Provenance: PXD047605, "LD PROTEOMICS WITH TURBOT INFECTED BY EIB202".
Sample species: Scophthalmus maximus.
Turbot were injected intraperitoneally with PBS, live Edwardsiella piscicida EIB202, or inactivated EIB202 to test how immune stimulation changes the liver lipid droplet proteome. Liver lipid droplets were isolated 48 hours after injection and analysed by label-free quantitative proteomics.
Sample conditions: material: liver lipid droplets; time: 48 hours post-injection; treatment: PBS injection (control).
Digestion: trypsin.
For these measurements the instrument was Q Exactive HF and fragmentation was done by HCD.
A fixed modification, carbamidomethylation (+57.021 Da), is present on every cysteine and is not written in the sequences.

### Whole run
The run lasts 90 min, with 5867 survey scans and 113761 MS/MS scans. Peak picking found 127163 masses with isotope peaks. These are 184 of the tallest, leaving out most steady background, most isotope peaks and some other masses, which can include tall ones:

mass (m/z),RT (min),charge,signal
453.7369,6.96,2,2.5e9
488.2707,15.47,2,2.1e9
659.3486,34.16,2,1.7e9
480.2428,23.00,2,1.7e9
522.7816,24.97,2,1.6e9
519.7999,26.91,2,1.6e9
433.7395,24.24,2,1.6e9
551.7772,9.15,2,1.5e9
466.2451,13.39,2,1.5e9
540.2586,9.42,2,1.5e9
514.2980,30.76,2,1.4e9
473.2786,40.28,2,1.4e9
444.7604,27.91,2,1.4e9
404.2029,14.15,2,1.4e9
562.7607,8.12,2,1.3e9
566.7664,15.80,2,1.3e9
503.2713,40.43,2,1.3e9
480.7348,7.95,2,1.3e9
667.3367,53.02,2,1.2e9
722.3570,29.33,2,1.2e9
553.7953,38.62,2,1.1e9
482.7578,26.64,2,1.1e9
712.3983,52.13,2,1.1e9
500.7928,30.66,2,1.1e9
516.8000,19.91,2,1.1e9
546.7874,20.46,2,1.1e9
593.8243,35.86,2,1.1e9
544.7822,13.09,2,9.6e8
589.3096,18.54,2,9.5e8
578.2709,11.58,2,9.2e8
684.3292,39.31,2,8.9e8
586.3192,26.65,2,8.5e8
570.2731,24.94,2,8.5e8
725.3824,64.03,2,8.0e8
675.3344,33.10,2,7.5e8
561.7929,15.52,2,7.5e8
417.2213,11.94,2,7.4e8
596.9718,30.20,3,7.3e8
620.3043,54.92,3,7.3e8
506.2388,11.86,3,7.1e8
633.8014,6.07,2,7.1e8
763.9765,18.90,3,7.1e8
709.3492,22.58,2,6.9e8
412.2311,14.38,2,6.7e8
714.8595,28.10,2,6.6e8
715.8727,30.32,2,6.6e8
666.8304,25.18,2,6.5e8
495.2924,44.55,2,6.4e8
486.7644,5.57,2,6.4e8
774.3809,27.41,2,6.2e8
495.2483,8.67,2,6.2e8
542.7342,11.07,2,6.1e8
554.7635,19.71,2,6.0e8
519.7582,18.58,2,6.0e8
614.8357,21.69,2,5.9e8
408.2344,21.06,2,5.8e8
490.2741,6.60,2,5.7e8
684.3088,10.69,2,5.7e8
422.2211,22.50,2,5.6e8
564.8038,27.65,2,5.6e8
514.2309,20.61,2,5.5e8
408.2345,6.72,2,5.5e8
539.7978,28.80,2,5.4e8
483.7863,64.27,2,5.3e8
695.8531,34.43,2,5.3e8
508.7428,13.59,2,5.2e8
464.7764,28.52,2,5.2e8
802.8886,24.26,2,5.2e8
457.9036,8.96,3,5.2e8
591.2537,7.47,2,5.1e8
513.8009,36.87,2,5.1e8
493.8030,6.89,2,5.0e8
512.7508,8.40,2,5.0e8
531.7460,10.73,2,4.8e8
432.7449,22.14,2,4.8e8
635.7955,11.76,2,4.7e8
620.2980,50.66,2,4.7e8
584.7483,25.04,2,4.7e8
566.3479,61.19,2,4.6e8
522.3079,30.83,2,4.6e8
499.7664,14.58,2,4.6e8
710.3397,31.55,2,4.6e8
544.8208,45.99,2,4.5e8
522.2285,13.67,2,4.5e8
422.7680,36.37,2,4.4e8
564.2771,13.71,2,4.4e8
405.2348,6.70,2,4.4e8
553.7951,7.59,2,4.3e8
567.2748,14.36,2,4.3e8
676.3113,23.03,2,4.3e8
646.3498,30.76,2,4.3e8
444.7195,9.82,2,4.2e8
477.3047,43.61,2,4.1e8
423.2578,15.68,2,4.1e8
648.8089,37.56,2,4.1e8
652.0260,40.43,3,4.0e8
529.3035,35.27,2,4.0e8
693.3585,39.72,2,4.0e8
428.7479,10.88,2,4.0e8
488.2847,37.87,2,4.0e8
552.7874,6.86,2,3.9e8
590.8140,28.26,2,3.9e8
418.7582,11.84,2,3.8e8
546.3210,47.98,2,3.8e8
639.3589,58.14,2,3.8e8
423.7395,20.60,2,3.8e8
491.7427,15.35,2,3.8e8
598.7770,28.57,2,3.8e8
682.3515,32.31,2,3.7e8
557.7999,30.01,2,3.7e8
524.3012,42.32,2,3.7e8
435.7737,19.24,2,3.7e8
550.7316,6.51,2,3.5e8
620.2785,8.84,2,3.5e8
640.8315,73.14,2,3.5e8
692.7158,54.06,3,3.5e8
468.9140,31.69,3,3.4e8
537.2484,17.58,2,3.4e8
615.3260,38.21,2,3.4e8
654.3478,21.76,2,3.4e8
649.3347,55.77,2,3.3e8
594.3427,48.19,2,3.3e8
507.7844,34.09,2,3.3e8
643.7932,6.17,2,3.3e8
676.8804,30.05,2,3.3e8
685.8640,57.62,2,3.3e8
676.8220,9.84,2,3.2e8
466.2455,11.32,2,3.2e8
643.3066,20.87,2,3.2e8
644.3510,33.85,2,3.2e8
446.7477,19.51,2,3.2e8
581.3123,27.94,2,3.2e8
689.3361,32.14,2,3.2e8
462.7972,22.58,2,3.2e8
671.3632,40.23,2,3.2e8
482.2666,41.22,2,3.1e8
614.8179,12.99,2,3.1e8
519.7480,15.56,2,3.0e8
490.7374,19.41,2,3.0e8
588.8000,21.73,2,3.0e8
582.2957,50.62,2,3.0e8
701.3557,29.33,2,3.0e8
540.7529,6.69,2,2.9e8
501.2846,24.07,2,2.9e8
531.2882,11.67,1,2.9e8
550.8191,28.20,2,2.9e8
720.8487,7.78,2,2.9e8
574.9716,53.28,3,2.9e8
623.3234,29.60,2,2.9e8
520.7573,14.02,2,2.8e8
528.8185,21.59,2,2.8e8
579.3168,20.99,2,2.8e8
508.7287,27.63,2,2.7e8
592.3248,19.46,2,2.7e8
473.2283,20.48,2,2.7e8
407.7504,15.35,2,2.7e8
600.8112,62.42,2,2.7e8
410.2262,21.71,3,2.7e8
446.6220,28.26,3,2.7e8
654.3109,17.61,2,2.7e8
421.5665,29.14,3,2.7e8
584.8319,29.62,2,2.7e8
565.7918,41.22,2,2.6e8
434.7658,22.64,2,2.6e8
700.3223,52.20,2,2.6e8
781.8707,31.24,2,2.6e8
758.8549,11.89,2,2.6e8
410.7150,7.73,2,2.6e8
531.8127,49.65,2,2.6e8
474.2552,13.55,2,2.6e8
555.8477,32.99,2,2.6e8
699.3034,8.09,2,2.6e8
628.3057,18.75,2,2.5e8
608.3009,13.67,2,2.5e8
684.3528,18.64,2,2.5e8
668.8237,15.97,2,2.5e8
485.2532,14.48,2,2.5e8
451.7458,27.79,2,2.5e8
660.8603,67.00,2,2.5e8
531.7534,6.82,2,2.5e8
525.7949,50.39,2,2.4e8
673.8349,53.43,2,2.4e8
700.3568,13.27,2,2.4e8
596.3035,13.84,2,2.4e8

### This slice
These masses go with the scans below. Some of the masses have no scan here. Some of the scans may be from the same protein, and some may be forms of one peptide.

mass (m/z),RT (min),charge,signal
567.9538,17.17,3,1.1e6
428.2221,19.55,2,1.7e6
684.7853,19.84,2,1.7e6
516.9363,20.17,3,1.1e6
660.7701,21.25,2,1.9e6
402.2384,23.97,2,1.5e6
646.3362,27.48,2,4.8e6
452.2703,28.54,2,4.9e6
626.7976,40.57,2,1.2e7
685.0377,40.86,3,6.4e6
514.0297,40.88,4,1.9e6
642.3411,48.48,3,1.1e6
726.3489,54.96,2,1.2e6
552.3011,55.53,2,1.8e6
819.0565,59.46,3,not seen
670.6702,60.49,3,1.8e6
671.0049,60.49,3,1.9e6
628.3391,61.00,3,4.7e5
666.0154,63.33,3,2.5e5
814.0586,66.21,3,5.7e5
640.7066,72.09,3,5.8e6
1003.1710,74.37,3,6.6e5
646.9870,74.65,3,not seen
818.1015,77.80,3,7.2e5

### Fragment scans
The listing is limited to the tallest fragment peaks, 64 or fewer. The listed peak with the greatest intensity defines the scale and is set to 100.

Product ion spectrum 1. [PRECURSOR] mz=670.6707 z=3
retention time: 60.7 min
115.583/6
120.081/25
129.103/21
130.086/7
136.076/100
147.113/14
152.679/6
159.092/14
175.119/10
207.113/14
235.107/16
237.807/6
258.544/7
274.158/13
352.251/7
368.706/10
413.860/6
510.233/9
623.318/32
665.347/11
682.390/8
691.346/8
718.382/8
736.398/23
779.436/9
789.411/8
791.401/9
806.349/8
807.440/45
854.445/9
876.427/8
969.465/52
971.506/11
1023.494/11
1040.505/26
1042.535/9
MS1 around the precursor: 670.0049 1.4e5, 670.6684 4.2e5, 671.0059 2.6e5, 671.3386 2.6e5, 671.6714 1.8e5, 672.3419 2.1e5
Shortlist:
1. EHTAALLAYAN[Deamidated]GDFQFIK - good
Protein: NAD(P)(+)--arginine ADP-ribosyltransferase (F2P81_010221, A0A6A4SV52)
Annotation: 147.11: y1, 682.39: y5, 854.45: y7, 969.47: y8, 1040.51: y9, 510.23: b5, 623.32: b6, 736.40: b7, 368.71: b7++, 807.44: b8, 129.10: y1-H2O, 130.09: y1-NH3, 1023.49: y9-NH3, 718.38: b7-H2O, 207.11: AY-CO internal, 235.11: AY internal, 120.08: imm F, 136.08: imm Y

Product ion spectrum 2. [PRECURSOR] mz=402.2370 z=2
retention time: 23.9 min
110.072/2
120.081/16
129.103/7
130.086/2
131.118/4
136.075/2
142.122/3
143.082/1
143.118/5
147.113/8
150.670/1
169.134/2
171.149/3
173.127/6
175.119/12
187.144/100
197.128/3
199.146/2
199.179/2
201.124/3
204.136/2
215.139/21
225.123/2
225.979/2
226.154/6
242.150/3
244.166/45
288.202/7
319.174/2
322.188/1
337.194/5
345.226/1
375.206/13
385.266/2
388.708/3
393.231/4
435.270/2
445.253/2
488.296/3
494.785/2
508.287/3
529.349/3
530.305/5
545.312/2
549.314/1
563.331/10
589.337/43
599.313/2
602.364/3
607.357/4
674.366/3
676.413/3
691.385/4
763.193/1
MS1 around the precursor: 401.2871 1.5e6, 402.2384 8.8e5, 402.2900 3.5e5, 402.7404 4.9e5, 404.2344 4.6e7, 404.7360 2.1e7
Shortlist: unidentified

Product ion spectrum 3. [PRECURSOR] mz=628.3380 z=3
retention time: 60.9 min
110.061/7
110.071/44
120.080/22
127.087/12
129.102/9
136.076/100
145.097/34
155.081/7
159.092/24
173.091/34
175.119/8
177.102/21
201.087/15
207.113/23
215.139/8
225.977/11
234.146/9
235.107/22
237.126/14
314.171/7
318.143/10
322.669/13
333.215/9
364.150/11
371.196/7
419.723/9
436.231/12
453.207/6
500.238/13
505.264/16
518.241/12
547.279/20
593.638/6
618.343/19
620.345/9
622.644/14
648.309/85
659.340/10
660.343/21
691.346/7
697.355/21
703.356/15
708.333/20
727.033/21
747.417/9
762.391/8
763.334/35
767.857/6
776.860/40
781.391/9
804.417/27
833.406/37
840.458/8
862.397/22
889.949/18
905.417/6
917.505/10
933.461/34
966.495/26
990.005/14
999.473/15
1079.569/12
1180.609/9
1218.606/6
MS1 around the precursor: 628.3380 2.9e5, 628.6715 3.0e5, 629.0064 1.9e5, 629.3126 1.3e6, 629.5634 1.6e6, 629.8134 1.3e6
Shortlist:
1. GFWRPPPQIWLGDVSK - firm
Protein: CMP-N-acetylneuraminate-beta-galactosamide-alpha-2,3-sialyltransferase 4 (st3gal4, A0A8D3CST9)
Annotation: 234.15: y2, 333.22: y3, 505.26: y5, 618.34: y6, 804.42: y7, 917.51: y8, 620.35: y11++, 547.28: b4, 322.67: b5++, 371.20: b6++, 419.72: b7++, 966.50: b8, 1079.57: b9, 129.10: y1-H2O, 660.34: y12-NH3++, 177.10: a2, 120.08: imm F, 159.09: imm W

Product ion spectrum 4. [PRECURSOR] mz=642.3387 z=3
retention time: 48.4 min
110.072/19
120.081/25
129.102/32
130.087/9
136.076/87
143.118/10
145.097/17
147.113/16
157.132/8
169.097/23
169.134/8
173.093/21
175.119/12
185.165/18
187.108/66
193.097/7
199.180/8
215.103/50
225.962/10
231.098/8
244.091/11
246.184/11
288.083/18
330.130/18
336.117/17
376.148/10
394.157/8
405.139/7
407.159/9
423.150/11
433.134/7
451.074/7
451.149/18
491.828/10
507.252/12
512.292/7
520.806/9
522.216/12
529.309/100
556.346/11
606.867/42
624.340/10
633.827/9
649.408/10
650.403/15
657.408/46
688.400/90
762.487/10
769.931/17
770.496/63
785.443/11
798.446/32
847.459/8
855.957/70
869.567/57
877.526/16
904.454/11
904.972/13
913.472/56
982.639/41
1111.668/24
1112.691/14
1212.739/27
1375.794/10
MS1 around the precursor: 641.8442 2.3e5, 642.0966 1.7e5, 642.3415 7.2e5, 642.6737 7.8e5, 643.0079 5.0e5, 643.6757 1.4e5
Shortlist:
1. VDDGYYTEIVLKPSGLR - firm
Protein: NAD(P)(+)--arginine ADP-ribosyltransferase (F2P81_010221, A0A6A4SV52)
Annotation: 175.12: y1, 529.31: y5, 657.41: y6, 770.50: y7, 869.57: y8, 982.64: y9, 491.83: y9++, 556.35: y10++, 1212.74: y11, 606.87: y11++, 1375.79: y12, 688.40: y12++, 769.93: y13++, 798.45: y14++, 855.96: y15++, 913.47: y16++, 215.10: b2, 330.13: b3, 904.45: y16-H2O++, 187.11: a2, 231.10: TE internal, 288.08: DDG internal, 336.12: DGY internal, 451.15: DDGY internal, 136.08: imm Y

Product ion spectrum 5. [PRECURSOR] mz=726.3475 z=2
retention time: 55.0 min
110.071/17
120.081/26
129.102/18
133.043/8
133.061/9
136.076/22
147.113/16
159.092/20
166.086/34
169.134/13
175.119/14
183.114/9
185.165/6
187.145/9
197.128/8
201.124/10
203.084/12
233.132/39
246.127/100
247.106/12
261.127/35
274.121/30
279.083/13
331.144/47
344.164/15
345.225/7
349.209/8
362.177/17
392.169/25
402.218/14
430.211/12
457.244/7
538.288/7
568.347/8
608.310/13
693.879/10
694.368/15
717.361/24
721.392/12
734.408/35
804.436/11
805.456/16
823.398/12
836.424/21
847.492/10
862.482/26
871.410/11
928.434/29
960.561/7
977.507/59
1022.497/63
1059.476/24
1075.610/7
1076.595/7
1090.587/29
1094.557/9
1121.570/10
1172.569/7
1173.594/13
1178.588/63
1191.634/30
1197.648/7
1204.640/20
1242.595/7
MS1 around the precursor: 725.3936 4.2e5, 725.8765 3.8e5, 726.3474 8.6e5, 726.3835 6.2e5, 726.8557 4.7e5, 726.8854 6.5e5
Shortlist:
1. CIGVWDLCVTTK - good
Protein: UPAR/Ly6 domain-containing protein (F2P81_023154, A0A6A4RYW9)
Annotation: 147.11: y1, 349.21: y3, 608.31: y5, 721.39: y6, 836.42: y7, 1022.50: y8, 1121.57: y9, 1178.59: y10, 274.12: b2, 331.14: b3, 430.21: b4, 129.10: y1-H2O, 133.04: a1, 246.13: a2, 402.22: a4, 717.36: precursor-H2O++, 159.09: imm W
Another precursor seems to contribute: M[Oxidation]MLMGPMTGFYR, 2+, precursor 725.82. Ions: 175.12: y1, 279.08: b2, 392.17: b3, 871.41: y7, 928.43: y8, 1059.48: y9

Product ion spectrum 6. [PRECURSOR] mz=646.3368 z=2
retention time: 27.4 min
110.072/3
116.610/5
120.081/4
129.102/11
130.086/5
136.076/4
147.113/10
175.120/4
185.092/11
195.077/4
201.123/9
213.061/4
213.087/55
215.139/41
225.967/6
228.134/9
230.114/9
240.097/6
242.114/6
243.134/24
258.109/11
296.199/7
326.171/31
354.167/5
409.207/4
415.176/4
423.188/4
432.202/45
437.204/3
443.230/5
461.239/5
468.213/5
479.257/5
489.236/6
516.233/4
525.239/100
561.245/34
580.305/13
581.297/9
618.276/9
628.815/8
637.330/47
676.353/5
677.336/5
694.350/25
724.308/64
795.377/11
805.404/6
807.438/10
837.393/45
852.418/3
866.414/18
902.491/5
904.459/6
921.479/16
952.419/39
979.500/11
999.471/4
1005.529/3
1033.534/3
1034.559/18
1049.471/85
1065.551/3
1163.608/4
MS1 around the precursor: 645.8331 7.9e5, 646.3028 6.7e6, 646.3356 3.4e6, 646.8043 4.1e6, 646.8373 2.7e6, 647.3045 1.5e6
Shortlist:
1. QELNLNTGFQK - firm
Protein: NAD(P)(+)--arginine ADP-ribosyltransferase (F2P81_010221, A0A6A4SV52)
Annotation: 147.11: y1, 479.26: y4, 580.31: y5, 694.35: y6, 807.44: y7, 921.48: y8, 461.24: y8++, 1034.56: y9, 1163.61: y10, 258.11: b2, 129.10: y1-H2O, 130.09: y1-NH3, 676.35: y6-H2O, 677.34: y6-NH3, 904.46: y8-NH3, 240.10: b2-H2O, 354.17: b3-NH3, 468.21: b4-NH3, 581.30: b5-NH3, 852.42: b8-H2O, 999.47: b9-H2O, 230.11: a2, 637.33: precursor-H2O++, 120.08: imm F
Another precursor seems to contribute: LEPDLYEPCR, 2+, precursor 646.30. Ions: 175.12: y1, 243.13: b2, 432.20: y3, 561.25: y4, 724.31: y5, 837.39: y6, 952.42: y7, 1049.47: y8

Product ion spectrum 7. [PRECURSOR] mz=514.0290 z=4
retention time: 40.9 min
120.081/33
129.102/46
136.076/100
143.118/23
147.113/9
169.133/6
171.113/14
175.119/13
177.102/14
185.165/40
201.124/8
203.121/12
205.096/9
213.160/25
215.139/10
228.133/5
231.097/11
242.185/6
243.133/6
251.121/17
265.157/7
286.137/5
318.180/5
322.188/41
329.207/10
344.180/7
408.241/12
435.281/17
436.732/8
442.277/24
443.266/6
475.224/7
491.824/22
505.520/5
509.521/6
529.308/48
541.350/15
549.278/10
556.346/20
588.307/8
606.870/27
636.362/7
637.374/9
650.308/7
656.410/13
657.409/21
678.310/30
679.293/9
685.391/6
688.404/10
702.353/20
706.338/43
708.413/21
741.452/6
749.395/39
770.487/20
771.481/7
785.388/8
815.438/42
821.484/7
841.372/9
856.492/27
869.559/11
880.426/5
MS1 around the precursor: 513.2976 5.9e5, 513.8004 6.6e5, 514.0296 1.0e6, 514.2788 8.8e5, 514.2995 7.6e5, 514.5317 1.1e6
Relative to scan 4, the neutral mass is about 128.09 Da heavier. Recurring here: scan 4's y5, y6, y7, y8, y9++, y10++, y11++ and y12++.
Shortlist:
1. KVDDGYYTEIVLKPSGLR - firm
Protein: NAD(P)(+)--arginine ADP-ribosyltransferase (F2P81_010221, A0A6A4SV52)
Annotation: 175.12: y1, 529.31: y5, 265.16: y5++, 657.41: y6, 329.21: y6++, 770.49: y7, 869.56: y8, 435.28: y8++, 491.82: y9++, 556.35: y10++, 606.87: y11++, 688.40: y12++, 678.31: b6, 841.37: b7, 509.52: precursor-H2O++++, 344.18: TEI internal, 136.08: imm Y
Another precursor seems to contribute: LVLNIDNAR, 2+, precursor 514.30. Ions: 213.16: b2, 475.22: y4, 588.31: y5, 702.35: y6, 815.44: y7

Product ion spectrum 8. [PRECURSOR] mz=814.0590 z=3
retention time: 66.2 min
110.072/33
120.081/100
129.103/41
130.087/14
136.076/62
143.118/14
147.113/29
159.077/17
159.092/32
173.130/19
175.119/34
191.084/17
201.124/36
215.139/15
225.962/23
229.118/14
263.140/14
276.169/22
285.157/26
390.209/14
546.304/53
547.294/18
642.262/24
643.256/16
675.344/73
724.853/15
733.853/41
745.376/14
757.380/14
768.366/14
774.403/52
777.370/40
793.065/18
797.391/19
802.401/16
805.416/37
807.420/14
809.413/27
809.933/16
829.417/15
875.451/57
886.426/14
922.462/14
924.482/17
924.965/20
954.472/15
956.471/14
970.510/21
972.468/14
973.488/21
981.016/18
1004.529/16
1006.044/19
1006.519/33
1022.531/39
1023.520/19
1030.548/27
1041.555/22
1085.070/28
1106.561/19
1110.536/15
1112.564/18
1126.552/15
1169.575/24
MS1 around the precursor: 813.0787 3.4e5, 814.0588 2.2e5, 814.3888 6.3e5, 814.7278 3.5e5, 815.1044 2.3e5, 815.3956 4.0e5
Shortlist:
1. EEMGNVLLSPAEM[Oxidation]FTVEGVNTR via the M+1 peak - firm
Protein: NAD(P)(+)--arginine ADP-ribosyltransferase (F2P81_010221, A0A6A4SV52)
Annotation: 175.12: y1, 276.17: y2, 390.21: y3, 546.30: y5, 675.34: y6, 774.40: y7, 875.45: y8, 1022.53: y9, 1169.58: y10, 733.85: y13++, 777.37: y14++, 886.43: b8, 757.38: y7-NH3, 1004.53: y9-H2O, 724.85: y13-H2O++, 768.37: y14-H2O++, 642.26: b6-H2O, 120.08: imm F

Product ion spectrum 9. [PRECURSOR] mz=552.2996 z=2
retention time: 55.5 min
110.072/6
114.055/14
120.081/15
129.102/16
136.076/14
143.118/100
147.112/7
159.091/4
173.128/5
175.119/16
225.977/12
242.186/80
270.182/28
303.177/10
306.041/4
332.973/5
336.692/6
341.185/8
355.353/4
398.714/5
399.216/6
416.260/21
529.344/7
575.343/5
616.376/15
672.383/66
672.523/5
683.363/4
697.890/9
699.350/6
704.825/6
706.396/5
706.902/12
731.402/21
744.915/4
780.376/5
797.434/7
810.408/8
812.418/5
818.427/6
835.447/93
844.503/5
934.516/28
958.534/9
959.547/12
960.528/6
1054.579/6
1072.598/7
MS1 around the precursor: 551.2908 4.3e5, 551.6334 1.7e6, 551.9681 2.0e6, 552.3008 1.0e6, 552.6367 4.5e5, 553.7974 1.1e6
Shortlist: no peptide assigned

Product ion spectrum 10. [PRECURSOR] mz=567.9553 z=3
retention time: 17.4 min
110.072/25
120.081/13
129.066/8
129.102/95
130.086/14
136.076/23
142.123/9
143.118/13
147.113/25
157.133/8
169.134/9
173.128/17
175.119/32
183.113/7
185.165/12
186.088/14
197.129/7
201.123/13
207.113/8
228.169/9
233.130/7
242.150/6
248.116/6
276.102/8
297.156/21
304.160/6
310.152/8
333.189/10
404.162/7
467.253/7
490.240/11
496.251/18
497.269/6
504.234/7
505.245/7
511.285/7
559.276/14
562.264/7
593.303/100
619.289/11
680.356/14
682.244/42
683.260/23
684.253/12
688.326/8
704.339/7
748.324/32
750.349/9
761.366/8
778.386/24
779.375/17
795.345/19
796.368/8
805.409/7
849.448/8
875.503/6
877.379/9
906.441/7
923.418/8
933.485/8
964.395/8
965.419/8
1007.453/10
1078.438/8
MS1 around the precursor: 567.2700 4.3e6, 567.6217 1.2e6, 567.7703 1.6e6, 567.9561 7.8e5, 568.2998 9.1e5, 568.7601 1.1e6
Shortlist:
1. VKPVTVNSEEEWER - good
Protein: Exonuclease 3'-5' domain-containing protein 2 (EXD2, A0A8D3AAN4)
Annotation: 175.12: y1, 304.16: y2, 490.24: y3, 619.29: y4, 310.15: y4++, 748.32: y5, 877.38: y6, 964.40: y7, 1078.44: y8, 228.17: b2

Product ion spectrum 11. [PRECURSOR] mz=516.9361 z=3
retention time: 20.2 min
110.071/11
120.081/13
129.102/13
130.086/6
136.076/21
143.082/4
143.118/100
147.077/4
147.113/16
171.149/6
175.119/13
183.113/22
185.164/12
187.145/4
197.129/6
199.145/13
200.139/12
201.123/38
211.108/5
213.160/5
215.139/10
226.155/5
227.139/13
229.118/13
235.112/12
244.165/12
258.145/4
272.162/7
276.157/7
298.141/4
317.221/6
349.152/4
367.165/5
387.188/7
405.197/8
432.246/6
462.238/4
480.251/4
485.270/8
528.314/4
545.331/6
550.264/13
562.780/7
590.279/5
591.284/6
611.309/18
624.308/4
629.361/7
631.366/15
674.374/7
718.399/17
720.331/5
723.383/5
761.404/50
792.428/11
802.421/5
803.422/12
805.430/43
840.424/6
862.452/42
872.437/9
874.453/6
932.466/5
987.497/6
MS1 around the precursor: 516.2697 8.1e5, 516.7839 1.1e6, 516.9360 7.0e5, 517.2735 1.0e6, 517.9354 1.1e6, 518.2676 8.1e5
Shortlist:
1. VLDPHFLHQTADR - good
Protein: CMP-N-acetylneuraminate-beta-galactosamide-alpha-2,3-sialyltransferase 4 (st3gal4, A0A8D3CST9)
Annotation: 175.12: y1, 462.24: y4, 590.28: y5, 840.42: y7, 987.50: y8, 562.78: y9++, 611.31: y10++, 213.16: b2, 480.25: b8++, 185.16: a2, 110.07: imm H, 120.08: imm F

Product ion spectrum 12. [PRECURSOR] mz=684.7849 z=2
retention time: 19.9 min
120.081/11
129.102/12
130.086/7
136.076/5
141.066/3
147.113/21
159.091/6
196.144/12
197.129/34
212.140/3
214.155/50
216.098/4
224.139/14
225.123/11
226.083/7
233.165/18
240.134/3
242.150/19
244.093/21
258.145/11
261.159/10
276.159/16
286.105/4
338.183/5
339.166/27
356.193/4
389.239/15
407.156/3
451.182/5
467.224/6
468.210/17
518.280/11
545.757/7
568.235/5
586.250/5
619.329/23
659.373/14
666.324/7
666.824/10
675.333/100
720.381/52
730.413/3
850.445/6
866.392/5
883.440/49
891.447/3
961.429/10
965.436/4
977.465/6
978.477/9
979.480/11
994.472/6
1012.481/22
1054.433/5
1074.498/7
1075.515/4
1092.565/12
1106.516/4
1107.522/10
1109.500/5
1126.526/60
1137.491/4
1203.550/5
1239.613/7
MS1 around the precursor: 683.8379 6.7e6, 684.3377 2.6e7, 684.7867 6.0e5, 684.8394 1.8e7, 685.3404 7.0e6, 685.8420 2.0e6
Shortlist: no confident match
Some peaks fit a peptide that may have been co-isolated: QLNEYTTEIEK, 2+, precursor 684.34. Ions: 147.11: y1, 242.15: b2, 356.19: b3, 389.24: y3, 518.28: y4, 619.33: y5, 720.38: y6, 883.44: y7, 1012.48: y8, 1126.53: y9, 1239.61: y10

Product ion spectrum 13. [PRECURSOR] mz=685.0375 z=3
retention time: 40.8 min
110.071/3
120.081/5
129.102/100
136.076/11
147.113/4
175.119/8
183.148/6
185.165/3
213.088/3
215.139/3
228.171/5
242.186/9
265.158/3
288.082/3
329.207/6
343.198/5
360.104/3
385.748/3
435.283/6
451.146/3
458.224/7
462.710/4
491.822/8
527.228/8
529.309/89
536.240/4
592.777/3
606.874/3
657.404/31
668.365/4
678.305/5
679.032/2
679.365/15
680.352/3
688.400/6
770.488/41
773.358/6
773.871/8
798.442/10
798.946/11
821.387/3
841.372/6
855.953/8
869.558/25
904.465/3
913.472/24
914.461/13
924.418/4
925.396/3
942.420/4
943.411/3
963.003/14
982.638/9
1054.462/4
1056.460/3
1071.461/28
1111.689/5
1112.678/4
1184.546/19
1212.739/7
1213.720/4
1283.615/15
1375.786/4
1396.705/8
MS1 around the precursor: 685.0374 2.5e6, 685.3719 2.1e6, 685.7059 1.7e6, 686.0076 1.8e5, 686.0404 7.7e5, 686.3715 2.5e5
The same neutral mass as scan 7, at another charge and at about the same time. The peaks in common include scan 7's y6, y6++, y7, y8, y8++, y9++, y11++ and y12++.
Shortlist:
1. KVDDGYYTEIVLKPSGLR - firm
Protein: NAD(P)(+)--arginine ADP-ribosyltransferase (F2P81_010221, A0A6A4SV52)
Annotation: 175.12: y1, 529.31: y5, 265.16: y5++, 657.40: y6, 329.21: y6++, 770.49: y7, 385.75: y7++, 869.56: y8, 435.28: y8++, 982.64: y9, 491.82: y9++, 1111.69: y10, 1212.74: y11, 606.87: y11++, 1375.79: y12, 688.40: y12++, 798.44: y14++, 855.95: y15++, 913.47: y16++, 963.00: y17++, 228.17: b2, 343.20: b3, 458.22: b4, 678.31: b6, 841.37: b7, 942.42: b8, 1071.46: b9, 536.24: b9++, 1184.55: b10, 592.78: b10++, 1283.62: b11, 1396.71: b12, 904.47: y16-H2O++, 924.42: b8-H2O, 925.40: b8-NH3, 462.71: b8-H2O++, 527.23: b9-H2O++, 679.03: precursor-H2O+++, 679.37: precursor-NH3+++, 242.19: LK internal, 288.08: DDG internal, 451.15: DDGY internal, 136.08: imm Y, 798.95: y14++ 13C

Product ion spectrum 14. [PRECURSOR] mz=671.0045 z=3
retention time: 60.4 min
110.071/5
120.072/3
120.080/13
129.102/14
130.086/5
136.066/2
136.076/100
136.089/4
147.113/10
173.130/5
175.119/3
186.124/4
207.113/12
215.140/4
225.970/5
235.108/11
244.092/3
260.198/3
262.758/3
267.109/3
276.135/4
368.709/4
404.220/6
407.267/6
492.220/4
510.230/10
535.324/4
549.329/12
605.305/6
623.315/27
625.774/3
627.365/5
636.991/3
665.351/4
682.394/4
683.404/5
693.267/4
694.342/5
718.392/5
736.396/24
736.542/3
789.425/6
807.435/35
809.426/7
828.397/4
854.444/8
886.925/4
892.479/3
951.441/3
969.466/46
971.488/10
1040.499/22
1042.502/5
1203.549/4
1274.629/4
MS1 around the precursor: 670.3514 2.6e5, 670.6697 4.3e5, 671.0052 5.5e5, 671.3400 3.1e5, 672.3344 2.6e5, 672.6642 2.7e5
Shortlist:
1. EHTAALLAYAN[Deamidated]GDFQFIK via the M+1 peak - good
Protein: NAD(P)(+)--arginine ADP-ribosyltransferase (F2P81_010221, A0A6A4SV52)
Annotation: 147.11: y1, 260.20: y2, 407.27: y3, 535.32: y4, 682.39: y5, 854.44: y7, 969.47: y8, 1040.50: y9, 1203.55: y10, 1274.63: y11, 694.34: y12++, 267.11: b2, 510.23: b5, 623.32: b6, 736.40: b7, 368.71: b7++, 807.44: b8, 404.22: b8++, 129.10: y1-H2O, 130.09: y1-NH3, 951.44: y8-H2O, 492.22: b5-H2O, 605.31: b6-H2O, 718.39: b7-H2O, 789.43: b8-H2O, 207.11: AY-CO internal, 235.11: AY internal, 244.09: AN[Deamidated]G internal, 276.14: FQ internal, 110.07: imm H, 120.08: imm F, 136.08: imm Y

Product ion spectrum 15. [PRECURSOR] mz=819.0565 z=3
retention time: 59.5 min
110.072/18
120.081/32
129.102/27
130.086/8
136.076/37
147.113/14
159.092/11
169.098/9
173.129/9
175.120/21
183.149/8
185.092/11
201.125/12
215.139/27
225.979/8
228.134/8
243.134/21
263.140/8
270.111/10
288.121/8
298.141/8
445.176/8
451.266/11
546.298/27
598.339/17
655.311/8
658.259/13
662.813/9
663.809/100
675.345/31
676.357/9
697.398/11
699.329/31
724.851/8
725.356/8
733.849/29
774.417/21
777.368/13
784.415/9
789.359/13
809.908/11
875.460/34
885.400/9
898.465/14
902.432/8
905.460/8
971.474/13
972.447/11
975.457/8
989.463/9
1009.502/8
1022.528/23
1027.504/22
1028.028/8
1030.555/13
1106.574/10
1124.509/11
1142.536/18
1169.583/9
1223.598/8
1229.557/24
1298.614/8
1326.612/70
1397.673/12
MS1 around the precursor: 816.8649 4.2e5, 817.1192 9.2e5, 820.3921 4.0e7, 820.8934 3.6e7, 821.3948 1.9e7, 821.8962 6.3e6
Shortlist:
1. EEM[Oxidation]GNVLLSPAEM[Oxidation]FTVEGVNTR - firm
Protein: NAD(P)(+)--arginine ADP-ribosyltransferase (F2P81_010221, A0A6A4SV52)
Annotation: 175.12: y1, 546.30: y5, 675.35: y6, 774.42: y7, 875.46: y8, 1022.53: y9, 1169.58: y10, 1298.61: y11, 733.85: y13++, 777.37: y14++, 789.36: b7, 902.43: b8, 989.46: b9, 724.85: y13-H2O++, 658.26: b6-H2O, 885.40: b8-NH3, 972.45: b9-NH3, 298.14: PAE internal, 445.18: PAEM[Oxidation] internal, 120.08: imm F, 725.36: y13-H2O++ 13C

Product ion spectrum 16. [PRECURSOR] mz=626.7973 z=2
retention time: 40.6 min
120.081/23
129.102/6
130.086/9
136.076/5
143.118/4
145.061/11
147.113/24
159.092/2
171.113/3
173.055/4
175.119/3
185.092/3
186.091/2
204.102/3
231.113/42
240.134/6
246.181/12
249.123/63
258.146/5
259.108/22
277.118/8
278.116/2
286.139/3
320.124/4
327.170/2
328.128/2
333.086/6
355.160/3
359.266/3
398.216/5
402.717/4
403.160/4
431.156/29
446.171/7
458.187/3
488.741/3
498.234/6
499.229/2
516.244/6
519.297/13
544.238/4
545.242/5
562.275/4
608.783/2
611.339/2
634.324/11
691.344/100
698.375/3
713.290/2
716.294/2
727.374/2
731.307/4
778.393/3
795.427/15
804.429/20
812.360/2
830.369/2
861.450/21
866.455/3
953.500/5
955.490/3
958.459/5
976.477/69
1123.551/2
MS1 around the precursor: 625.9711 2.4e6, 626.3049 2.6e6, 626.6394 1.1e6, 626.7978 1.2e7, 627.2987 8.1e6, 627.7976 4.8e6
Shortlist: no peptide assigned

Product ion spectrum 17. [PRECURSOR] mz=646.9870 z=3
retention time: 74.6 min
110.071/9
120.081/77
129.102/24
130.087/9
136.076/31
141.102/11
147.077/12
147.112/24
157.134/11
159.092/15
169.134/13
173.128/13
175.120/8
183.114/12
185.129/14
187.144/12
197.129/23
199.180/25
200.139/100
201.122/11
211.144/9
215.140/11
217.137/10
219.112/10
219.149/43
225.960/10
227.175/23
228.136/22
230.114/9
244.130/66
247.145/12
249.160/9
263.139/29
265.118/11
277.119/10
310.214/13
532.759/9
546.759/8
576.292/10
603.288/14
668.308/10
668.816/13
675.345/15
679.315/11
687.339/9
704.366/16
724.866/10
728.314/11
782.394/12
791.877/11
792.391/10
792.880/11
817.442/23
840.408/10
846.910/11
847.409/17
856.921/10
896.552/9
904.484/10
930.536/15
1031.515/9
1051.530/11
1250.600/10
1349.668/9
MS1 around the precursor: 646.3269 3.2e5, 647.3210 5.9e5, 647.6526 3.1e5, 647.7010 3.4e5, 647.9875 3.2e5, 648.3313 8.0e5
Shortlist:
1. VFEDVVEDFHSLDFIK - good
Protein: PAX3 and PAX7 binding protein 1 (paxbp1, A0A8D3A9E8)
Annotation: 147.11: y1, 1250.60: y10, 1349.67: y11, 675.35: y11++, 724.87: y12++, 782.39: y13++, 846.91: y14++, 247.15: b2, 129.10: y1-H2O, 130.09: y1-NH3, 219.15: a2, 110.07: imm H, 120.08: imm F, 847.41: y14++ 13C

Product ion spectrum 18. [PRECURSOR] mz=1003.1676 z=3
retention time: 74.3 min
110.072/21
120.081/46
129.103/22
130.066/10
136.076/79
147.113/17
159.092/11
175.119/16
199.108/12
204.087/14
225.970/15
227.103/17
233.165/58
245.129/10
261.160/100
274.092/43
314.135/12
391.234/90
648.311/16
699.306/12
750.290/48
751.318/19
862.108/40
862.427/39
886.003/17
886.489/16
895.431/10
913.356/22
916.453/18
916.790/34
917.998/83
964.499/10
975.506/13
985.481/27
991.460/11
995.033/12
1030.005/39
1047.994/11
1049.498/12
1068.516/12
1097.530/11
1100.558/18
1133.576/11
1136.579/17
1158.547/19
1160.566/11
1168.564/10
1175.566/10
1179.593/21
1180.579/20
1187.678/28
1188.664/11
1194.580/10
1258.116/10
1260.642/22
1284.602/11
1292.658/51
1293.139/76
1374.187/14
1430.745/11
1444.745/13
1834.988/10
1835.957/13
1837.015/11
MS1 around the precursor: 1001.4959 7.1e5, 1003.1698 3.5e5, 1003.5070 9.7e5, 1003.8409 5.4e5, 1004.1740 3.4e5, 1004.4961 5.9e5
Shortlist:
1. LFYPESASYDPGLHNEPGALM[Oxidation]VLVPFK - good
Protein: CMP-N-acetylneuraminate-beta-galactosamide-alpha-2,3-sialyltransferase 4 (st3gal4, A0A8D3CST9)
Annotation: 147.11: y1, 391.23: y3, 1187.68: y11, 1430.75: y13, 1834.99: y17, 918.00: y17++, 975.51: y18++, 1100.56: y20++, 1179.59: y22++, 1292.66: y24++, 1374.19: y25++, 916.45: y25+++, 261.16: b2, 895.43: b8, 129.10: y1-H2O, 886.00: y17-CH4SO++, 1260.64: y24-CH4SO++, 233.17: a2, 199.11: PE-CO internal, 227.10: PE internal, 245.13: PF internal, 314.14: PES internal, 648.31: PGLHNE internal, 110.07: imm H, 120.08: imm F, 136.08: imm Y, 916.79: y25+++ 13C

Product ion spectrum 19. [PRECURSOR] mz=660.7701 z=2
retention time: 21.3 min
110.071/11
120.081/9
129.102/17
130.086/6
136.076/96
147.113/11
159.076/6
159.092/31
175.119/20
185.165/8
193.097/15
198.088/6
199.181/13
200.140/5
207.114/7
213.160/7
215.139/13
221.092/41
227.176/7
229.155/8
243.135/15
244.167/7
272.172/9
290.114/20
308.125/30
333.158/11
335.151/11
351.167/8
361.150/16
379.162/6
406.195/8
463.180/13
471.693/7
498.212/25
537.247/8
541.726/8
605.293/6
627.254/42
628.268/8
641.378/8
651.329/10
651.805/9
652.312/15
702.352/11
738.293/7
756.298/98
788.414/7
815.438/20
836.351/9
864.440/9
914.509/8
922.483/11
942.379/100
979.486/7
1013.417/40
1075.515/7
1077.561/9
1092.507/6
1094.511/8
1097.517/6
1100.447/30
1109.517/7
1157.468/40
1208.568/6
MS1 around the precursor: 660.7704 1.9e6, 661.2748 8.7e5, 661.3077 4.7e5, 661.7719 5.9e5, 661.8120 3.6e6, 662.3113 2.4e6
Shortlist:
1. YGSAWEEYCR - firm
Protein: Delta(14)-sterol reductase LBR (F2P81_023725, A0A6A4RSE6)
Annotation: 175.12: y1, 335.15: y2, 498.21: y3, 627.25: y4, 756.30: y5, 942.38: y6, 471.69: y6++, 1013.42: y7, 1100.45: y8, 1157.47: y9, 221.09: b2, 308.13: b3, 379.16: b4, 738.29: y5-H2O, 463.18: y6-NH3++, 541.73: y8-H2O++, 290.11: b3-H2O, 361.15: b4-H2O, 193.10: a2, 351.17: a4, 159.08: SA internal, 136.08: imm Y, 159.09: imm W

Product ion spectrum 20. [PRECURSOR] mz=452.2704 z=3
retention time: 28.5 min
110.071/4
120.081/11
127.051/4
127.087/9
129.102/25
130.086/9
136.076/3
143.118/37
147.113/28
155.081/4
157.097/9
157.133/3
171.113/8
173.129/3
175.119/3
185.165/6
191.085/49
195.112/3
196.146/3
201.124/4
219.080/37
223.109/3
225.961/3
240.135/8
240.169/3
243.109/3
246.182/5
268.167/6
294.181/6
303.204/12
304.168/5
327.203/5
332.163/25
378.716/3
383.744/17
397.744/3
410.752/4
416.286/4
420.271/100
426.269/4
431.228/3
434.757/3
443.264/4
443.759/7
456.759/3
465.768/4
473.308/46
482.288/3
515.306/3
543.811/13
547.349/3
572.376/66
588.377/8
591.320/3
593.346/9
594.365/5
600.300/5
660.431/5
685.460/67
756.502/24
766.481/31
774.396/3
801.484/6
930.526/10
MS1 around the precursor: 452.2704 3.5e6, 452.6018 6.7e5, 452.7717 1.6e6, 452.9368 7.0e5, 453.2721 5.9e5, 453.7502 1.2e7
Shortlist: none found
Some peaks fit a peptide that may have been co-isolated: M[Oxidation]ALVGLGVK, 2+, precursor 452.27. Ions: 147.11: y1, 219.08: b2, 246.18: y2, 303.20: y3, 332.16: b3, 416.29: y4, 473.31: y5, 572.38: y6, 685.46: y7, 756.50: y8

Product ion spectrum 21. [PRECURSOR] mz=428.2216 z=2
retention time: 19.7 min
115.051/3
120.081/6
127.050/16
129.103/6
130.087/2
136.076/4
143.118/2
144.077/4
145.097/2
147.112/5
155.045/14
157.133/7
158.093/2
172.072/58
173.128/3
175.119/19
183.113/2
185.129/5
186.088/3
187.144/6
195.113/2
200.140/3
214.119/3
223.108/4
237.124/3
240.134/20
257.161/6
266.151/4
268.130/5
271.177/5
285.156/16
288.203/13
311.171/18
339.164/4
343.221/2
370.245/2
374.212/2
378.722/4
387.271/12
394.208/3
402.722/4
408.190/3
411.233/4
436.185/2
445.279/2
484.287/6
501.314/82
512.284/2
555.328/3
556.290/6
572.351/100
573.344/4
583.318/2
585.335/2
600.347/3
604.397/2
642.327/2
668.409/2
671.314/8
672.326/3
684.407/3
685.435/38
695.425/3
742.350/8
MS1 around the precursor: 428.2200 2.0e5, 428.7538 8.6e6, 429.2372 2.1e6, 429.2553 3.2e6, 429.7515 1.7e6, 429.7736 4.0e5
Shortlist: unknown

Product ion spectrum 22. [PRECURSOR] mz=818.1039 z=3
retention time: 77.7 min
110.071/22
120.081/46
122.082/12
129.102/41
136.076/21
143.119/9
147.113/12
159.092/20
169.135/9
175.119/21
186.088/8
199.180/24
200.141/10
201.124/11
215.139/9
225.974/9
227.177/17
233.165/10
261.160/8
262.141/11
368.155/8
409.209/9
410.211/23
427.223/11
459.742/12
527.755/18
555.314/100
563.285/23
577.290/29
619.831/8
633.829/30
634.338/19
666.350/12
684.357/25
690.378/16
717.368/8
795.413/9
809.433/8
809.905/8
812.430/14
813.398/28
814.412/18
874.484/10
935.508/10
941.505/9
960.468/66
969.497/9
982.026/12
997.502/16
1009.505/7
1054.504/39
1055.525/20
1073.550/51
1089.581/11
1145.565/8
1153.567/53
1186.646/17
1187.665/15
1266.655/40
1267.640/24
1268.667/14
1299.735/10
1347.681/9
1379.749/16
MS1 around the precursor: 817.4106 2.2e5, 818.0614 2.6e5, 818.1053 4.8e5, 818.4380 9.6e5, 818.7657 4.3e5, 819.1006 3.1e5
Shortlist:
1. FHGILDQGEGVLIIFEEPPVDK - good
Protein: Proteasome 26S subunit, non-ATPase 11b (psmd11b, A0A8D3EBU8)
Annotation: 147.11: y1, 262.14: y2, 555.31: y5, 684.36: y6, 813.40: y7, 960.47: y8, 1073.55: y9, 1186.65: y10, 1299.74: y11, 1054.50: b10, 527.76: b10++, 1153.57: b11, 577.29: b11++, 1266.66: b12, 633.83: b12++, 1379.75: b13, 690.38: b13++, 129.10: y1-H2O, 666.35: y6-H2O, 1055.53: y9-H2O, 812.43: precursor-NH3+++, 186.09: QG internal, 199.18: IL-CO internal, 227.18: IL internal, 233.17: IF-CO internal, 261.16: IF internal, 409.21: PPVD internal, 110.07: imm H, 120.08: imm F

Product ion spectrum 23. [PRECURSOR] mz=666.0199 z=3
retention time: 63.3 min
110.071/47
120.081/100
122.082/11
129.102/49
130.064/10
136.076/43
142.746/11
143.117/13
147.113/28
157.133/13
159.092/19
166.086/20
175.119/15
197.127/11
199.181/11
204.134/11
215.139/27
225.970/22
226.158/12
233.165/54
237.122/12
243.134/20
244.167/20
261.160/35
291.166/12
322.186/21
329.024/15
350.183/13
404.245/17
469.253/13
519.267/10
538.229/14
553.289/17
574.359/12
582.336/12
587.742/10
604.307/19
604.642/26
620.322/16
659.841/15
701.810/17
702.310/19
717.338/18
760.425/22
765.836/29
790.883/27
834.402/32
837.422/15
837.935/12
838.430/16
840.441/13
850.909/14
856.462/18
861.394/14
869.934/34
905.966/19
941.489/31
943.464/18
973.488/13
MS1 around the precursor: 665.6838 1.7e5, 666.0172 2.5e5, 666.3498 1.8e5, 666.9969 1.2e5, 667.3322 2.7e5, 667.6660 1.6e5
Shortlist:
1. ALHFLLMDYMM[Oxidation]LQKPK via the M+1 peak - fair
2. ALHFLLMDYM[Oxidation]MLQKPK via the M+1 peak - speculative
Protein: NAD(P)(+)--arginine ADP-ribosyltransferase (F2P81_010221, A0A6A4SV52)
Annotation, assuming the first: 147.11: y1, 244.17: y2, 760.43: y6, 837.42: y13++, 905.97: y14++, 604.31: y14+++, 322.19: b3, 469.25: b4, 582.34: b5, 941.49: b8, 129.10: y1-H2O, 519.27: y8-NH3++, 157.13: a2, 110.07: imm H, 120.08: imm F, 136.08: imm Y, 604.64: y14+++ 13C

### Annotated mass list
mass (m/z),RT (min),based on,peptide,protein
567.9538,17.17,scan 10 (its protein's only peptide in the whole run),VKPVTVNSEEEWER,EXD2 (rests on one peptide)
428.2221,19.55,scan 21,not assigned,-
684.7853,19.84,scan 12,not assigned,-
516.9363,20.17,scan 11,VLDPHFLHQTADR,st3gal4
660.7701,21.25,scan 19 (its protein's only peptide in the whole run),YGSAWEEYCR,Delta(14)-sterol reductase LBR (A0A6A4RSE6) (rests on one peptide)
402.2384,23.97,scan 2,not assigned,-
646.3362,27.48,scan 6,QELNLNTGFQK,NAD(P)(+)--arginine ADP-ribosyltransferase (A0A6A4SV52)
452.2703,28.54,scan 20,not assigned,-
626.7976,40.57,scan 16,not assigned,-
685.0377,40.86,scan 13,KVDDGYYTEIVLKPSGLR,NAD(P)(+)--arginine ADP-ribosyltransferase (A0A6A4SV52)
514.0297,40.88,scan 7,KVDDGYYTEIVLKPSGLR,NAD(P)(+)--arginine ADP-ribosyltransferase (A0A6A4SV52)
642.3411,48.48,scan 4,VDDGYYTEIVLKPSGLR,NAD(P)(+)--arginine ADP-ribosyltransferase (A0A6A4SV52)
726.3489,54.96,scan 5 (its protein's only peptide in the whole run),CIGVWDLCVTTK,UPAR/Ly6 domain-containing protein (A0A6A4RYW9) (rests on one peptide)
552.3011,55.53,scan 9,not assigned,-
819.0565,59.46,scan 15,EEM[Oxidation]GNVLLSPAEM[Oxidation]FTVEGVNTR,NAD(P)(+)--arginine ADP-ribosyltransferase (A0A6A4SV52)
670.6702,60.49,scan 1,EHTAALLAYAN[Deamidated]GDFQFIK,NAD(P)(+)--arginine ADP-ribosyltransferase (A0A6A4SV52)
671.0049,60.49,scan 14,EHTAALLAYAN[Deamidated]GDFQFIK via the M+1 peak,NAD(P)(+)--arginine ADP-ribosyltransferase (A0A6A4SV52)
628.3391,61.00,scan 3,GFWRPPPQIWLGDVSK,st3gal4
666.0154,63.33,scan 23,ALHFLLMDYMM[Oxidation]LQKPK via the M+1 peak (site uncertain),NAD(P)(+)--arginine ADP-ribosyltransferase (A0A6A4SV52)
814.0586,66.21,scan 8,EEMGNVLLSPAEM[Oxidation]FTVEGVNTR via the M+1 peak,NAD(P)(+)--arginine ADP-ribosyltransferase (A0A6A4SV52)
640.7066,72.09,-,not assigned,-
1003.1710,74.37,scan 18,LFYPESASYDPGLHNEPGALM[Oxidation]VLVPFK,st3gal4
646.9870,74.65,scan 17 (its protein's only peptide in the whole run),VFEDVVEDFHSLDFIK,paxbp1 (rests on one peptide)
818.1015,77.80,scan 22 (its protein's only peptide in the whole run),FHGILDQGEGVLIIFEEPPVDK,psmd11b (rests on one peptide)

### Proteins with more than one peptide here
- Scans 1, 4, 6, 7, 8, 13, 14, 15 and 23: 6 peptides of NAD(P)(+)--arginine ADP-ribosyltransferase (F2P81_010221, A0A6A4SV52). These scans cover residues 59-69, 87-104, 128-143 and 209-248 of its 297 residues.
- Scans 3, 11 and 18: 3 peptides of CMP-N-acetylneuraminate-beta-galactosamide-alpha-2,3-sialyltransferase 4 (st3gal4, A0A8D3CST9). These scans cover residues 173-199, 219-234 and 237-249 of its 373 residues.